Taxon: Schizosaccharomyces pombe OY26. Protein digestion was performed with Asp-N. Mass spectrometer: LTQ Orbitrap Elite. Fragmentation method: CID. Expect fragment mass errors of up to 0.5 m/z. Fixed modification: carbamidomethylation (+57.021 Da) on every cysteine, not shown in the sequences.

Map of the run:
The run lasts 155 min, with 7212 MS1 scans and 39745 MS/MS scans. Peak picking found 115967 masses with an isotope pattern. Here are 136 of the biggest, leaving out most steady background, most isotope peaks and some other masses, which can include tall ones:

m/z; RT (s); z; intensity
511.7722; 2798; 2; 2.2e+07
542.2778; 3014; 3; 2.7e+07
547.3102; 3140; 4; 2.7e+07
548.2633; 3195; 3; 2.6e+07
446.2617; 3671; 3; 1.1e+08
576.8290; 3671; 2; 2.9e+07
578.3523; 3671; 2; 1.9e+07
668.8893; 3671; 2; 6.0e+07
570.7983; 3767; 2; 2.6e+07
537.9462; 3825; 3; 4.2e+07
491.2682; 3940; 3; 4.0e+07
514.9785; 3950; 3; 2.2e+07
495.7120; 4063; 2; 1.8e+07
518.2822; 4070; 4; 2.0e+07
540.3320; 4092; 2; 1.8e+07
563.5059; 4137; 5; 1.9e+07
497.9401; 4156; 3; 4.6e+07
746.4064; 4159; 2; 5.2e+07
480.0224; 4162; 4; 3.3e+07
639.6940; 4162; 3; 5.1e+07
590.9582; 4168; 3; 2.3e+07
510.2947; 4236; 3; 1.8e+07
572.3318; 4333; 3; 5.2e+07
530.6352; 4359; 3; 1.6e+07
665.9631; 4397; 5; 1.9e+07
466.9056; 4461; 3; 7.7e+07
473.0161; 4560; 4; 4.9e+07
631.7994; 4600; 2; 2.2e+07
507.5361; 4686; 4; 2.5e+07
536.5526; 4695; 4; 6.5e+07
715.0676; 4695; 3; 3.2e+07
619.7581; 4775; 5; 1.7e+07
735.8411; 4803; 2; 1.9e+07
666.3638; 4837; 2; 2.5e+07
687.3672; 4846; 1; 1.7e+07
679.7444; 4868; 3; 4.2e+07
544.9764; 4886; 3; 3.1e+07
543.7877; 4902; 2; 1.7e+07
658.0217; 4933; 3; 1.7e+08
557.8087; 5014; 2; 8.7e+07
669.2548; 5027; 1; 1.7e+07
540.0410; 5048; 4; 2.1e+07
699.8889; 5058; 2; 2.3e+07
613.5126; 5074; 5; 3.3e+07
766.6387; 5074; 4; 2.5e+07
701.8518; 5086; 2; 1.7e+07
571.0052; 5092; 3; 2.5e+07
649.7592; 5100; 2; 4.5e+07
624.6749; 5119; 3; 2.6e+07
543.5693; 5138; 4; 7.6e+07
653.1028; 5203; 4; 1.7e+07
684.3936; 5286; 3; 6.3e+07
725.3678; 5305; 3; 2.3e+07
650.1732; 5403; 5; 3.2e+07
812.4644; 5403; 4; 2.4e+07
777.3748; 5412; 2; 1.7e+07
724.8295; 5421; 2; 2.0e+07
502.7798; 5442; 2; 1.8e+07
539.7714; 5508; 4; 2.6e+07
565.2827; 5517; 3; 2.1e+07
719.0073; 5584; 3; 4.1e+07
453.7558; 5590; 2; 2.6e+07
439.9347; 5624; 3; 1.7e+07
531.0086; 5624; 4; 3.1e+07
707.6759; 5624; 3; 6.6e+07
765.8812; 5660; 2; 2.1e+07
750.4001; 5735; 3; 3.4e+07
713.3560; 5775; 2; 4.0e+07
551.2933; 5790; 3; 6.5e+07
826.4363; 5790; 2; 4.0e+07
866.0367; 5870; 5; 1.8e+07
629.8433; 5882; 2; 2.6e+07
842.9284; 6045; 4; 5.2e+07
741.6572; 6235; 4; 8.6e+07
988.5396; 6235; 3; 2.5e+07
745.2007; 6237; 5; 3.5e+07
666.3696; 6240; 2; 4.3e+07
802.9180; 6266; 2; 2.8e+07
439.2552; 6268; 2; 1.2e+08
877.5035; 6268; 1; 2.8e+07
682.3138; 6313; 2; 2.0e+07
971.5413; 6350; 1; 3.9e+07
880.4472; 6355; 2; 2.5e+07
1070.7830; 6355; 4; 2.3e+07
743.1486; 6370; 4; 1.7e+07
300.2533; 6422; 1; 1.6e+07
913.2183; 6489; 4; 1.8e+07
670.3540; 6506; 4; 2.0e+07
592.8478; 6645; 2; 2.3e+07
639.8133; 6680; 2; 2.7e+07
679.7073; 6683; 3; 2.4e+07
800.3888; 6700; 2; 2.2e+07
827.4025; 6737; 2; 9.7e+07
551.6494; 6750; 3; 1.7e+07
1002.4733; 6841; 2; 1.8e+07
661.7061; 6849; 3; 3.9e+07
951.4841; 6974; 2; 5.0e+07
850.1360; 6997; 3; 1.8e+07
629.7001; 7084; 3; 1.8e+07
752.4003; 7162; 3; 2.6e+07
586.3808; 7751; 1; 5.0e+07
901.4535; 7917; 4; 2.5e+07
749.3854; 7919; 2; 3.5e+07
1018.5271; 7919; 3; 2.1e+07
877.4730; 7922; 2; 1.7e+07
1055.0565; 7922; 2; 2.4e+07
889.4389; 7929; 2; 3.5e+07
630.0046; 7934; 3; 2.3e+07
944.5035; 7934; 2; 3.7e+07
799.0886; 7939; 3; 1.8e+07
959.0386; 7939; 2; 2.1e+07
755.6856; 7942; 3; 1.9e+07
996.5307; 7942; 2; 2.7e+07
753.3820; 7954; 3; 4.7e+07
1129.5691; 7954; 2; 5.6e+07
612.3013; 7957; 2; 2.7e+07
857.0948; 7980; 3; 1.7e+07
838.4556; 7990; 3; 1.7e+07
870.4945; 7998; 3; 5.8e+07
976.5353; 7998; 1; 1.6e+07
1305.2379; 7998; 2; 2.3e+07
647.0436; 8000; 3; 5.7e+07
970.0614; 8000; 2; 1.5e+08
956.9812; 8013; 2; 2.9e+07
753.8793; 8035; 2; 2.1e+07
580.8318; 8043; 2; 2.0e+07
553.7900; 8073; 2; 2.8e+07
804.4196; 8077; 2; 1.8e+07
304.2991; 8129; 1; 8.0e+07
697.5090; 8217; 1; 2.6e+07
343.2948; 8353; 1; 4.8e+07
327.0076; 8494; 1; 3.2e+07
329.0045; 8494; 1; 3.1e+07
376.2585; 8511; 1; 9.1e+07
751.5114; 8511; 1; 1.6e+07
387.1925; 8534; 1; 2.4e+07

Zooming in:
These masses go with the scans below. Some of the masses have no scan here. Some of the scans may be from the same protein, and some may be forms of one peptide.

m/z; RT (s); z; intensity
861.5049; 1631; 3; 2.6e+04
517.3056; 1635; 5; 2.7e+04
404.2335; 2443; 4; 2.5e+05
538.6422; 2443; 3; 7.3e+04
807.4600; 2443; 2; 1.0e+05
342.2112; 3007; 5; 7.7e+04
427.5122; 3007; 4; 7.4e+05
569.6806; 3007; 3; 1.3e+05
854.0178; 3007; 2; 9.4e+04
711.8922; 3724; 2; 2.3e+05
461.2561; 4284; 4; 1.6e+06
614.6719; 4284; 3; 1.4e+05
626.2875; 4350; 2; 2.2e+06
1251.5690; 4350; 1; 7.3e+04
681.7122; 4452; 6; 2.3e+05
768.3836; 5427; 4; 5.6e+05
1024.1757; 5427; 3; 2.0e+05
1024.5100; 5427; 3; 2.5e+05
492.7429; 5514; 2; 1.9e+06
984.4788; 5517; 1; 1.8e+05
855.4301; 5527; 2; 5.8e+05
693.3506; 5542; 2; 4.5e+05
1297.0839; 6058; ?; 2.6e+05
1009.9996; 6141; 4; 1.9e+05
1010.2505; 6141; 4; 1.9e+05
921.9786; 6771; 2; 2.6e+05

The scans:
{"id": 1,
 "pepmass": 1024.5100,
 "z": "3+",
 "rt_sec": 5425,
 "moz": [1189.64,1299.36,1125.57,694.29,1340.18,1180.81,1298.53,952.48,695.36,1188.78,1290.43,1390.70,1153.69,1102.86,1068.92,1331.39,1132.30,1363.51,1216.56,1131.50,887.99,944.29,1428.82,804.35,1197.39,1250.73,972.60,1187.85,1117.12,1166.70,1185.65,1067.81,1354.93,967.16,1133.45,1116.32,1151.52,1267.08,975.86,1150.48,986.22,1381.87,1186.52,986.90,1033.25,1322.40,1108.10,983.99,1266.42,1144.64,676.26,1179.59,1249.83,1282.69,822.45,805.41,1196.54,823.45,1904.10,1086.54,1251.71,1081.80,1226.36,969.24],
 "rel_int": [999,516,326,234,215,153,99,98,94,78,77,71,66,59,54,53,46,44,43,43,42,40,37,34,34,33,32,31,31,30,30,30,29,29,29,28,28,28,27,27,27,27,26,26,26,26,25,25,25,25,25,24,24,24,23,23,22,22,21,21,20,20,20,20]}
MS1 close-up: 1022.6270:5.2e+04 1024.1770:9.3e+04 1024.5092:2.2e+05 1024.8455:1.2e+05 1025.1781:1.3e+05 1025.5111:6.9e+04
Peak annotations: {"y7": 694.29, "y8": 822.45, "y17^2": 972.60, "y19^2": 1086.54, "y22^2": 1250.73, "y23^2": 1299.36, "y25^3": 952.48, "b19^2": 1125.57, "b20^2": 1189.64, "b23^2": 1340.18, "b24^2": 1390.70, "y7-H2O": 676.26, "y8-H2O": 804.35, "b20-H2O^2": 1180.81, "y7 iso1": 695.36}
Candidate: DTEEPEAQLN(+0.98)PKRKIWEAIQPGFTSGE
Probability: 80%
Alternatives: DTEEPEAQ(+0.98)LNPKRKIWEAIQPGFTSGE, probability 10%

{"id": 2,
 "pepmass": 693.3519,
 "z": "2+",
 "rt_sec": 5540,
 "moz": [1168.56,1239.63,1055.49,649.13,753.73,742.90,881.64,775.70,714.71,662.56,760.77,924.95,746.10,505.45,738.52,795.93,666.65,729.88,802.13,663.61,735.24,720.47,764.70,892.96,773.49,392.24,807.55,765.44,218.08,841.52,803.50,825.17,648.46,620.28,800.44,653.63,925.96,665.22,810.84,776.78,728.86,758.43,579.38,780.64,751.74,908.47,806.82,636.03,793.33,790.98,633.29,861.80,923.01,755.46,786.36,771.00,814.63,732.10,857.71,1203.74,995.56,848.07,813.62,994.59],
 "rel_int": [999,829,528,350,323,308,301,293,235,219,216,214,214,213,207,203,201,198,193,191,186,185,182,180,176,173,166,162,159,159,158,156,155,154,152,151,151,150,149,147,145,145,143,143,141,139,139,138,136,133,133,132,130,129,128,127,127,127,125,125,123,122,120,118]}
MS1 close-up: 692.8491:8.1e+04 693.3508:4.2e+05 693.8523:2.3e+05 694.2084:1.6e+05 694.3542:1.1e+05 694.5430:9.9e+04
Peak annotations: {"y2": 218.08, "y5": 579.38, "y6": 666.65, "y7": 753.73, "y8": 881.64, "y9": 994.59, "y11^2": 636.03, "b3": 392.24, "b4": 505.45, "b5": 633.29, "b6": 720.47, "b7": 807.55, "b8": 908.47, "b9": 1055.49, "b10": 1168.56, "b11": 1239.63, "y6-H2O": 648.46}
Candidate: DEFLKSSTFIAQ
Probability: 99%

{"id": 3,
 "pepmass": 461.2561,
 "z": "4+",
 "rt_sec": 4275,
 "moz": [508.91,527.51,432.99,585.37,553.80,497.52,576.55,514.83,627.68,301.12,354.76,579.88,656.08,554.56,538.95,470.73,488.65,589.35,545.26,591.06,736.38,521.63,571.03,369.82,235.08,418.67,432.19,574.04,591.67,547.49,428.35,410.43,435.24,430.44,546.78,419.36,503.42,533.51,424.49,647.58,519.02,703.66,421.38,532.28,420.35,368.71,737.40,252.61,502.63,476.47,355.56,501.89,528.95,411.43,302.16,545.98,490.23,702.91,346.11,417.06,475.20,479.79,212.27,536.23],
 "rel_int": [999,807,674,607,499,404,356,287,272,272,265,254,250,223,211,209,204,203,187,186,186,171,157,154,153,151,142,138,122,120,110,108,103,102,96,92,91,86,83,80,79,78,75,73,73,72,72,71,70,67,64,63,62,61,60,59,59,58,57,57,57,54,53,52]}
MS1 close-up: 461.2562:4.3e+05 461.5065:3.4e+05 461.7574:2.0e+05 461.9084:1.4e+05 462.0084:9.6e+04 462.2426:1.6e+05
Peak annotations: {"y3": 301.12, "y8^2": 432.99, "y9^2": 497.52, "y11^2": 627.68, "y12^2": 656.08, "y14^3": 527.51, "y15^3": 576.55, "b3": 419.36, "b4": 532.28, "b12^2": 702.91, "b15^3": 585.37, "a2": 235.08, "y10^3 or b9^3": 369.82, "y10^2 or b9^2": 553.80, "b5 or b10^2": 589.35, "y7 or b6": 736.38}
Candidate: DFRIGFIEKAVKHPNA
Probability: 99%

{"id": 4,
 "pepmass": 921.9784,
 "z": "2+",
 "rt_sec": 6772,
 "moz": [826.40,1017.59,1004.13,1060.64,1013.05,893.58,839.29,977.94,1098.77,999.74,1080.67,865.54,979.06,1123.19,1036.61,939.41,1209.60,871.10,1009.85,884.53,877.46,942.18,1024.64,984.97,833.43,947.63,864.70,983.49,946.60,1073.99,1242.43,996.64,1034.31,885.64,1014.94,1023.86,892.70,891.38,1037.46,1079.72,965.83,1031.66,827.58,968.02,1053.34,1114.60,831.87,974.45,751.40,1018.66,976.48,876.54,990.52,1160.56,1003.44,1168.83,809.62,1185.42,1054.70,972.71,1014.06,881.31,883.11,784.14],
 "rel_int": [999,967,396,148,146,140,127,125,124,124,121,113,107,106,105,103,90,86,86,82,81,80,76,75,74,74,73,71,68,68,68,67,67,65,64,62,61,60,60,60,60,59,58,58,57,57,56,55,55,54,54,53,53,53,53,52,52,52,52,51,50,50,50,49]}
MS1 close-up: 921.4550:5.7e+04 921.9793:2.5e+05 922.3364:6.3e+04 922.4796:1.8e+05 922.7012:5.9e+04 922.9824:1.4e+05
Peak annotations: {"y8": 826.40, "y9": 939.41, "b9": 1017.59, "b10": 1114.60, "b16^2": 884.53, "y8 iso1": 827.58, "b9 iso1": 1018.66}
Candidate: DKSVVEFVLPPENAEIG
Probability: 90%

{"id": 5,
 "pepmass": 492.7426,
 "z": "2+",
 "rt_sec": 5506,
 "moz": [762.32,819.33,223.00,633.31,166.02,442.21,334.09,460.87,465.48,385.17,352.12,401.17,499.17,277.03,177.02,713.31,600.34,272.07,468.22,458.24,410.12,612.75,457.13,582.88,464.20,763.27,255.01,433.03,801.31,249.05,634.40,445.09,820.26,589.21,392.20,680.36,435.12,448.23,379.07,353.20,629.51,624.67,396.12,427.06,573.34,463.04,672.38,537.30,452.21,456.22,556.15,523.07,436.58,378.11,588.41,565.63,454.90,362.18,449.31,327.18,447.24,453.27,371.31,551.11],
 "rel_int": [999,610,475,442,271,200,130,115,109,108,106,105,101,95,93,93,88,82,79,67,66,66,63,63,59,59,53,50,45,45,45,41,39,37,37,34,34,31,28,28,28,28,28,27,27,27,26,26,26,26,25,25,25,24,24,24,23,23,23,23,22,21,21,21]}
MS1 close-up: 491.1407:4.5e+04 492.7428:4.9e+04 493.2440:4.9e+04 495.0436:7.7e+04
Peak annotations: {"y1": 166.02, "y2": 223.00, "y3": 352.12, "y4": 499.17, "y5": 600.34, "y6": 713.31, "b2": 272.07, "b3": 385.17, "b5": 633.31, "b6": 762.32, "b7": 819.33, "y3-H2O": 334.09, "b2-NH3": 255.01, "b4-H2O": 468.22, "b7-H2O": 801.31, "a4": 458.24, "y3 iso1": 353.20, "b5 iso1": 634.40, "b6 iso1": 763.27, "b7 iso1": 820.26}
Candidate: DRLTFEGF
Probability: 99%

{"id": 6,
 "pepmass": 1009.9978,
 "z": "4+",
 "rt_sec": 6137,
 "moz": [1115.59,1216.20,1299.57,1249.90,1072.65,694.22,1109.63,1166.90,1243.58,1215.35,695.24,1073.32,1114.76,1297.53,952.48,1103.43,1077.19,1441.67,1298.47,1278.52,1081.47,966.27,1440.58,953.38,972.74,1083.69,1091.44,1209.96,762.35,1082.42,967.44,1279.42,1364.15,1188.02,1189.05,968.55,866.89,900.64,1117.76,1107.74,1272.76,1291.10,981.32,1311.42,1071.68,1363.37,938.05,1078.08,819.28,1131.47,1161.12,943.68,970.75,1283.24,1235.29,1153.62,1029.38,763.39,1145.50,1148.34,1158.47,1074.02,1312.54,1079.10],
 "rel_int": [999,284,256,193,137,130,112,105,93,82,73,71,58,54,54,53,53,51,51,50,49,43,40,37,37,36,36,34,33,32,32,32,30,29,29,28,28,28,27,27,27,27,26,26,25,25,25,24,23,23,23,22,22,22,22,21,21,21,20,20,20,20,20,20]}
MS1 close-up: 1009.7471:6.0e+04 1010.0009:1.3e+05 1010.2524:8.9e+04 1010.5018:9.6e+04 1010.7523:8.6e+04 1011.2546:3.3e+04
Peak annotations: {"y7": 694.22, "b6": 762.35, "b7": 819.28, "b8": 966.27, "b9": 1081.47, "b11": 1311.42, "b12": 1440.58, "b27^3": 1072.65, "b31^3": 1215.35, "y22^2 or y33-H2O^3": 1249.90, "y7 iso1": 695.24, "b6 iso1": 763.39, "b8 iso1": 967.44, "b9 iso1": 1082.42, "b11 iso1": 1312.54}
Candidate: DRLTFEGFDTEEPEAQLNPKRKIWEAIQPGFTSGE at M+1
Probability: 85%

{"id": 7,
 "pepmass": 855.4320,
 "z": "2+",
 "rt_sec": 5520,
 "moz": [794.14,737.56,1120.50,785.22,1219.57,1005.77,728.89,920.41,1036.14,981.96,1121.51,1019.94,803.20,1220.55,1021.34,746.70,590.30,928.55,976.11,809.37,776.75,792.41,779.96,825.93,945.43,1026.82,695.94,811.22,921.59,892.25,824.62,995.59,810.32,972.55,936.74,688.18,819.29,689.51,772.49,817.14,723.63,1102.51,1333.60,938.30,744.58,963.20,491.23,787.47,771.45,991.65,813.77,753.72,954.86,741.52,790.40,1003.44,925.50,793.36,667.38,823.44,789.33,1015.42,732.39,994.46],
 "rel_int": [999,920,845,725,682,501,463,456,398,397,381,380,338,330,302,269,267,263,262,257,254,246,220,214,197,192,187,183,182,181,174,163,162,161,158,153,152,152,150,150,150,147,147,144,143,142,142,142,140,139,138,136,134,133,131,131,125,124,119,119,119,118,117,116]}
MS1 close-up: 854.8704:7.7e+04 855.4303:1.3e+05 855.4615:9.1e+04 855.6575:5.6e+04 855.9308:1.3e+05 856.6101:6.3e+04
Peak annotations: {"y5": 491.23, "y6": 590.30, "y8": 790.40, "y14^2": 741.52, "b7": 792.41, "b8": 920.41, "b9": 1021.34, "b10": 1120.50, "b11": 1219.57, "b12": 1333.60, "b9-H2O": 1003.44, "b10-H2O": 1102.51, "b7 iso1": 793.36, "b8 iso1": 921.59, "b10 iso1": 1121.51, "b11 iso1": 1220.55}
Candidate: DLGFCKAQTVVNGTLS
Probability: 99%

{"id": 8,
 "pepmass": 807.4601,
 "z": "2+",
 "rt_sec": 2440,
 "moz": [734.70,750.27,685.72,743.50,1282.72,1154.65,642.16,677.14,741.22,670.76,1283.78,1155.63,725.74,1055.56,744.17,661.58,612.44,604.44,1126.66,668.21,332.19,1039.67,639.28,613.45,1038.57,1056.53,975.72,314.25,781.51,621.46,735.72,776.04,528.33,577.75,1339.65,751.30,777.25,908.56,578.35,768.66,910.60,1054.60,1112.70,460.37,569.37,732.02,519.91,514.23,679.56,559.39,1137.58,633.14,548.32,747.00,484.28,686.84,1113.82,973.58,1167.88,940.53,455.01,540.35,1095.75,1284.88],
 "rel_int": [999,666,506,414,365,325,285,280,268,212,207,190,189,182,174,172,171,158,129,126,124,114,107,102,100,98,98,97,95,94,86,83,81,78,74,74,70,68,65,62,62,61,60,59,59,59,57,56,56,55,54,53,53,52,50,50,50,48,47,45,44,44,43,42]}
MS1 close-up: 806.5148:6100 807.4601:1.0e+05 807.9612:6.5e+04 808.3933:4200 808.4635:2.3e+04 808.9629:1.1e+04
Peak annotations: {"y4": 460.37, "y5": 559.39, "y8": 975.72, "y9": 1112.70, "y12^2": 685.72, "y13^2": 750.27, "b6": 639.28, "b8": 908.56, "b9": 1055.56, "b9^2": 528.33, "b10": 1154.65, "b12": 1339.65, "b13^2": 734.70, "y3-H2O": 314.25, "y9-NH3": 1095.75, "b5-H2O": 484.28, "b9-NH3": 1038.57, "b10-NH3": 1137.58, "a10": 1126.66, "b3 or y3": 332.19, "y11^2 or b11^2": 642.16, "b11 or y11": 1282.72, "b9 iso1": 1056.53, "y9 iso1": 1113.82, "b10 iso1": 1155.63}
Candidate: DESGLHRLFVKGKK
Probability: 99%

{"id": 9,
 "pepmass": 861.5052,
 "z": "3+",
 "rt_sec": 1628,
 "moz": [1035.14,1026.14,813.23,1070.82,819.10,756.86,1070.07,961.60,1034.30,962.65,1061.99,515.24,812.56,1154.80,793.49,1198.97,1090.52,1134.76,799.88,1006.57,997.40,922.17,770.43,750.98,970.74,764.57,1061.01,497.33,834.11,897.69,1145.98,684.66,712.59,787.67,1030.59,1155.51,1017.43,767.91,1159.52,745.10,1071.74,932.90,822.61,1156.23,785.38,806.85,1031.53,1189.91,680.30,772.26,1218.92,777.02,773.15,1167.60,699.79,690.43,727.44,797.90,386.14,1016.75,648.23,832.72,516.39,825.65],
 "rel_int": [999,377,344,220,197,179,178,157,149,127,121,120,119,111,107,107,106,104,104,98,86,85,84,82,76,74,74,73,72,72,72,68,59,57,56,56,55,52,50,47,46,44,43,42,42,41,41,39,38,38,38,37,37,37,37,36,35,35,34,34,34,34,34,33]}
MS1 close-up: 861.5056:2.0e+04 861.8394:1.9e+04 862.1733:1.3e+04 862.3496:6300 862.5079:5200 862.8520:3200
Peak annotations: {"y8": 1030.59, "y16^2": 922.17, "y19^2": 1070.07, "y21^2": 1198.97, "y21^3": 799.88, "b5": 515.24, "b12": 1167.60, "b15^2": 777.02, "b19^2": 1026.14, "b20^2": 1090.52, "b21^2": 1154.80, "b21^3": 770.43, "b22^2": 1218.92, "b22^3": 813.23, "b5-H2O": 497.33, "b5 iso1": 516.39, "y8 iso1": 1031.53}
Candidate: SVEKAPKGLEGAKKEKQNKKEKK
Probability: 99%

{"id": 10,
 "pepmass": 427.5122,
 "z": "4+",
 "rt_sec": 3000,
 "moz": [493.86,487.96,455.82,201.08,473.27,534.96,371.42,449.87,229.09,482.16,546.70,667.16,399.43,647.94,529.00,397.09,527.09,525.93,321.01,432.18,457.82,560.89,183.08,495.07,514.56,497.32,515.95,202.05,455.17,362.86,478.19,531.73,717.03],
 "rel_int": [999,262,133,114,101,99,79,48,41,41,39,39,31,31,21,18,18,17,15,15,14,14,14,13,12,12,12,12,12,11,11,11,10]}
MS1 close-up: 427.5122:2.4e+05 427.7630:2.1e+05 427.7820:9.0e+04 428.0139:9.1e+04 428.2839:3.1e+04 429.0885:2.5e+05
Peak annotations: {"y9^2": 534.96, "y12^3": 455.82, "y13^3": 493.86, "b2": 229.09, "a2": 201.08}
Candidate: DLNAPKIQRPSVIKK
Probability: 99%

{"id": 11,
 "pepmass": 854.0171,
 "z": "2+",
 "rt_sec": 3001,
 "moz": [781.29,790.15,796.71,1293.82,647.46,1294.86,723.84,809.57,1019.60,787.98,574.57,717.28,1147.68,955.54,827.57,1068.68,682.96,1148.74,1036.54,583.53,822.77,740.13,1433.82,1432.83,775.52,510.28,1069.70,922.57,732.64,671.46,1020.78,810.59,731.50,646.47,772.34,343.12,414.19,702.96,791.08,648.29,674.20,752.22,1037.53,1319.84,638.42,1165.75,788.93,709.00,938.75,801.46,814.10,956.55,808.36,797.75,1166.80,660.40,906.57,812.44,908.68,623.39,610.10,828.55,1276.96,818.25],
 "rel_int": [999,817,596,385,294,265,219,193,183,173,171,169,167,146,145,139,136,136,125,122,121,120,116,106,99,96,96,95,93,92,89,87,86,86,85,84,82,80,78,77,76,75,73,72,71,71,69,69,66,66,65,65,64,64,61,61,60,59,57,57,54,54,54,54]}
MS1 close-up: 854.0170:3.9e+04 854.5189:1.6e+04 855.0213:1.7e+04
Peak annotations: {"y5": 574.57, "y6": 671.46, "y7": 827.57, "y8": 955.54, "y9": 1068.68, "y11": 1293.82, "y11^2": 647.46, "y12^2": 682.96, "y13^2": 740.13, "y14^2": 796.71, "b3": 343.12, "b4": 414.19, "b9": 1036.54, "b12": 1319.84, "b12^2": 660.40, "b13": 1432.83, "b14^2": 781.29, "y7-H2O": 809.57, "y11-H2O^2": 638.42, "b9-NH3": 1019.60, "y7-H2O iso1": 810.59, "y7 iso1": 828.55, "y8 iso1": 956.55, "b9-NH3 iso1": 1020.78, "b9 iso1": 1037.53, "y9 iso1": 1069.70, "y11 iso1": 1294.86, "b13 iso1": 1433.82}
Candidate: DLNAPKIQRPSVIKK
Probability: 99%

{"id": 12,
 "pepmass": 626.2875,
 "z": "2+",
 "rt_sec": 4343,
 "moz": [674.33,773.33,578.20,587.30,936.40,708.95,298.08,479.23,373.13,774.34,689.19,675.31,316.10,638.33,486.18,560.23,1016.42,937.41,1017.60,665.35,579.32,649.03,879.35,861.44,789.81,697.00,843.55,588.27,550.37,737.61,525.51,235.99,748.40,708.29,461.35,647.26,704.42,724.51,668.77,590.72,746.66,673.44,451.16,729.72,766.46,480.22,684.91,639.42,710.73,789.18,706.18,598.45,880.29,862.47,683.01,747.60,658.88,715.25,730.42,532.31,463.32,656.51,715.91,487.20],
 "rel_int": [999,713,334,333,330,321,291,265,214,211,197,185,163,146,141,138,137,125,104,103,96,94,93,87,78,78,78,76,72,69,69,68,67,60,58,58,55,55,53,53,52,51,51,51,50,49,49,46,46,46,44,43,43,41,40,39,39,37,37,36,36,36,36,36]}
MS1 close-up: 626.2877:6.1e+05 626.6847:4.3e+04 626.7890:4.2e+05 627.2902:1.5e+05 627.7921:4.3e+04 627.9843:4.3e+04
Peak annotations: {"y2": 235.99, "y3": 373.13, "y4": 486.18, "y5": 587.30, "y6": 674.33, "y7": 773.33, "y8": 936.40, "b3": 316.10, "b4": 479.23, "b5": 578.20, "b6": 665.35, "b7": 766.46, "b8": 879.35, "b9": 1016.42, "b3-H2O": 298.08, "b5-H2O": 560.23, "b6-H2O": 647.26, "b7-H2O": 748.40, "b8-H2O": 861.44, "a4": 451.16, "b4 iso1": 480.22, "y4 iso1": 487.20, "b5 iso1": 579.32, "y5 iso1": 588.27, "y6 iso1": 675.31, "y7 iso1": 774.34, "b8-H2O iso1": 862.47, "b8 iso1": 880.29, "y8 iso1": 937.41, "b9 iso1": 1017.60}
Candidate: DSLYVSTIHCG
Probability: 99%

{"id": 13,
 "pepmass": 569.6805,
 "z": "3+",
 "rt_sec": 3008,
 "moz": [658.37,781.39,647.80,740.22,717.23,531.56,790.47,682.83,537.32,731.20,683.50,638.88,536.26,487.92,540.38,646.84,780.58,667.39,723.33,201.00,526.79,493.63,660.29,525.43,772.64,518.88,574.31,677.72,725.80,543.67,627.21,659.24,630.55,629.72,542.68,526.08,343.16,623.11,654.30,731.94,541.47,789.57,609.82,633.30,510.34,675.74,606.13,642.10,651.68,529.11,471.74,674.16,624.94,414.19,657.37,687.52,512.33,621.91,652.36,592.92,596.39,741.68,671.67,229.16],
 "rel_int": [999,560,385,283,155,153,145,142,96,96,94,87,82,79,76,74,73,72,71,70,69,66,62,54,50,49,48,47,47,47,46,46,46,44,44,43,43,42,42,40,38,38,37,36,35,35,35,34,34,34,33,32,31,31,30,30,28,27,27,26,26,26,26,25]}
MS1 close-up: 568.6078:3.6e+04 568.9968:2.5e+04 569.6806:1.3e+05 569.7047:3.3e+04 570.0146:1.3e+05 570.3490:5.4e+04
The same neutral mass as scan 11, at another charge and at about the same time. The peaks in common include scan 11's b3, b14^2, y5, y11^2, y12^2 and y13^2.
Peak annotations: {"y5": 574.31, "y11^2": 647.80, "y12^2": 682.83, "y13^2": 740.22, "y14^3": 531.56, "b2": 229.16, "b3": 343.16, "b13^2": 717.23, "b14^2": 781.39, "y13-H2O^2": 731.20, "y11-NH3^2 or y11-H2O^2": 638.88}
Candidate: DLNAPKIQRPSVIKK
Probability: 99%

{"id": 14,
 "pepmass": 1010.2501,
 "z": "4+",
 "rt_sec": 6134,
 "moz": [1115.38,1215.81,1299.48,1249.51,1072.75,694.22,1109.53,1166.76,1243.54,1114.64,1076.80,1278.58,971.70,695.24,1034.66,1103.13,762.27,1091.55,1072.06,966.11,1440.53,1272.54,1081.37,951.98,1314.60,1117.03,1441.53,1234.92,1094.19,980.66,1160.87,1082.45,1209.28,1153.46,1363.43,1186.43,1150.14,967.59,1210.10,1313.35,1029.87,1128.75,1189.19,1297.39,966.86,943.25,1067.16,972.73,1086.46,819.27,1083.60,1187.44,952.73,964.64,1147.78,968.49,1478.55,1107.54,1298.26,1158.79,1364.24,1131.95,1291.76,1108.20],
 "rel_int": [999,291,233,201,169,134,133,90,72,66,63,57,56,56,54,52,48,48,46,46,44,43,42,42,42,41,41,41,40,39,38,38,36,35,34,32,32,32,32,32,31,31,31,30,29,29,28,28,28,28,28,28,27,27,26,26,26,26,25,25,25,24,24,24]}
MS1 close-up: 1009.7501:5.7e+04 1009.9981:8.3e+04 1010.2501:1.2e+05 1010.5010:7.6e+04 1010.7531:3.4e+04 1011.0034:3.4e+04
Peak annotations: {"y7": 694.22, "y20^2": 1150.14, "b6": 762.27, "b7": 819.27, "b9": 1081.37, "b12": 1440.53, "b28^3": 1115.38, "y7 iso1": 695.24, "b12 iso1": 1441.53}
Candidate: DRLTFEGFDTEEPEAQLNPKRKIWEAIQPGFTSGE at M+2
Probability: 85%

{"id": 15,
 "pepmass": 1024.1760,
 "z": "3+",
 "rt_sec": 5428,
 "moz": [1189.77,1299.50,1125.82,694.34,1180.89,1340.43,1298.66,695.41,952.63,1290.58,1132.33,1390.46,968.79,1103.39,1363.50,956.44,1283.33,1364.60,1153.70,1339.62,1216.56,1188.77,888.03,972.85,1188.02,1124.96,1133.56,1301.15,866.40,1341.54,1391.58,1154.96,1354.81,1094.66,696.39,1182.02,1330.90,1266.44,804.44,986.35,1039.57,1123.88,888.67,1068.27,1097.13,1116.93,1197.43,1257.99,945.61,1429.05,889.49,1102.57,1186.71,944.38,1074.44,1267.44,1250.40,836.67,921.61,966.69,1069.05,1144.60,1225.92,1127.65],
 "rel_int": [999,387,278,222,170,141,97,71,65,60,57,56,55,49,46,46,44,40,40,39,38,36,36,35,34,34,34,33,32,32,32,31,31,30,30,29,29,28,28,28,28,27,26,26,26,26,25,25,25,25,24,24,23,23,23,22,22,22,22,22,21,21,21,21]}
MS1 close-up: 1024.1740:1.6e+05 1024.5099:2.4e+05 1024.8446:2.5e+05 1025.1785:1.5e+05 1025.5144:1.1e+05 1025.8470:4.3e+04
Peak annotations: {"y7": 694.34, "y23^2": 1298.66, "y7 iso1": 695.41}
Candidate: DTEEPEAQLNPKRKIWEAIQPGFTSGE
Probability: 90%

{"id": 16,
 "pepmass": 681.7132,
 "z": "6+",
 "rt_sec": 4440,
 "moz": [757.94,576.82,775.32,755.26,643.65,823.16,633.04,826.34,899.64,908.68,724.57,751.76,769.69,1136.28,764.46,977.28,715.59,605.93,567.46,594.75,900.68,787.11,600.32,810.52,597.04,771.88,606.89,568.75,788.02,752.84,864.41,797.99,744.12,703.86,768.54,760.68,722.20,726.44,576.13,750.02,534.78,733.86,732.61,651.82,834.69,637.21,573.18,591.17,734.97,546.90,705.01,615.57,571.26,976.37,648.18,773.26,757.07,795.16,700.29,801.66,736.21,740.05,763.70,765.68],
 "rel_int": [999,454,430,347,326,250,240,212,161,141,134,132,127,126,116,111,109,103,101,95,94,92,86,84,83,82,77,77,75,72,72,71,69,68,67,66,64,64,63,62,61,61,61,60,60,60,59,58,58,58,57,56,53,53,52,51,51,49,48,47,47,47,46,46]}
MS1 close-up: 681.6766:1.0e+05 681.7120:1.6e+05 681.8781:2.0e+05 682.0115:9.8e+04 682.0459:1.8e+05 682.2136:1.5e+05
Peak annotations: {"y8": 864.41, "y22^3": 823.16, "b6": 700.29, "b10^2": 576.82, "b13^2": 724.57, "b15^2": 810.52, "b17^2": 908.68}
Candidate: DKKEKAPKEPPKAATPVPSMIDFRIGFIEKAVKHPNA
Probability: 85%

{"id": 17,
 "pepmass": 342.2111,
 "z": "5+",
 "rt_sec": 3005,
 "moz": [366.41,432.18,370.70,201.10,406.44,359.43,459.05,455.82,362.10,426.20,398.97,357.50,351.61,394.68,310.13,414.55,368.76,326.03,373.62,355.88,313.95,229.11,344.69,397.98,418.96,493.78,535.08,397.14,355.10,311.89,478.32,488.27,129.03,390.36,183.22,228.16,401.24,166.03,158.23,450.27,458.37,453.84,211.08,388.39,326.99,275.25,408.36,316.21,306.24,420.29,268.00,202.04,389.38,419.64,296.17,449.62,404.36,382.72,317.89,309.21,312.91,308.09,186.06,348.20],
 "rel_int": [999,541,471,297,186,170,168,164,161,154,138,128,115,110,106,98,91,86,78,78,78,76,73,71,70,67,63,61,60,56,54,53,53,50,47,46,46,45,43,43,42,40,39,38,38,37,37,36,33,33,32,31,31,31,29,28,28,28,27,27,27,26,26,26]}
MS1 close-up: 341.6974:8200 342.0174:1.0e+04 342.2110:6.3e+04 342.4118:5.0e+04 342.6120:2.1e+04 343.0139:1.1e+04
Peak annotations: {"y2": 275.25, "y3": 388.39, "y7^2": 414.55, "y11^3": 432.18, "y12^3": 455.82, "b2": 229.11, "a2": 201.10}
Candidate: DLNAPKIQRPSVIKK
Probability: 99%

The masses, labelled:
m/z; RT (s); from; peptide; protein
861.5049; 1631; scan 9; SVEKAPKGLEGAKKEKQNKKEKK; SPAC30C2.04
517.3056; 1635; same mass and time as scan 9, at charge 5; SVEKAPKGLEGAKKEKQNKKEKK; SPAC30C2.04
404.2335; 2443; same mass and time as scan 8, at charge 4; DESGLHRLFVKGKK; SPAC30C2.04
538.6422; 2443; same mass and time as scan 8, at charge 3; DESGLHRLFVKGKK; SPAC30C2.04
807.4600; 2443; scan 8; DESGLHRLFVKGKK; SPAC30C2.04
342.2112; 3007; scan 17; DLNAPKIQRPSVIKK; SPAC30C2.04
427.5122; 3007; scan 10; DLNAPKIQRPSVIKK; SPAC30C2.04
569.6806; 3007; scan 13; DLNAPKIQRPSVIKK; SPAC30C2.04
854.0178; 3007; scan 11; DLNAPKIQRPSVIKK; SPAC30C2.04
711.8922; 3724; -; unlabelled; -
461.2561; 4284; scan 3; DFRIGFIEKAVKHPNA; SPAC30C2.04
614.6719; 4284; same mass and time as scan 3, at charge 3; DFRIGFIEKAVKHPNA; SPAC30C2.04
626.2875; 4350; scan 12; DSLYVSTIHCG; SPAC30C2.04
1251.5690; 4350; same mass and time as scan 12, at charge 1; DSLYVSTIHCG; SPAC30C2.04
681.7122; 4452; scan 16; DKKEKAPKEPPKAATPVPSMIDFRIGFIEKAVKHPNA; SPAC30C2.04
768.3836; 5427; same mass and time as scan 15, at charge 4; DTEEPEAQLNPKRKIWEAIQPGFTSGE; SPAC30C2.04
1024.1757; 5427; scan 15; DTEEPEAQLNPKRKIWEAIQPGFTSGE; SPAC30C2.04
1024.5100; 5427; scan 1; DTEEPEAQLN(+0.98)PKRKIWEAIQPGFTSGE (uncertain); SPAC30C2.04
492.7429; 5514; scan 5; DRLTFEGF; SPAC30C2.04
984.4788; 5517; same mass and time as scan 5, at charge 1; DRLTFEGF; SPAC30C2.04
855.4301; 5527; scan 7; DLGFCKAQTVVNGTLS; SPAC30C2.04
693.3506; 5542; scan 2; DEFLKSSTFIAQ; SPAC30C2.04
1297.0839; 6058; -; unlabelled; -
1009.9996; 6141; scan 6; DRLTFEGFDTEEPEAQLNPKRKIWEAIQPGFTSGE at M+1; SPAC30C2.04
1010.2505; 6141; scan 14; DRLTFEGFDTEEPEAQLNPKRKIWEAIQPGFTSGE at M+2; SPAC30C2.04
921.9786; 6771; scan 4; DKSVVEFVLPPENAEIG; SPAC30C2.04

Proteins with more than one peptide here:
- Scans 1, 2, 3, 4, 5, 6, 7, 8, 9, 10, 11, 12, 13, 14, 15, 16 and 17: 12 peptides of tRNA-aminoacylation cofactor arc1 (SPAC30C2.04, Q9P6K7). These scans cover residues 129-140, 201-215, 233-255, 262-309, 362-413 and 421-450 of its 450 residues.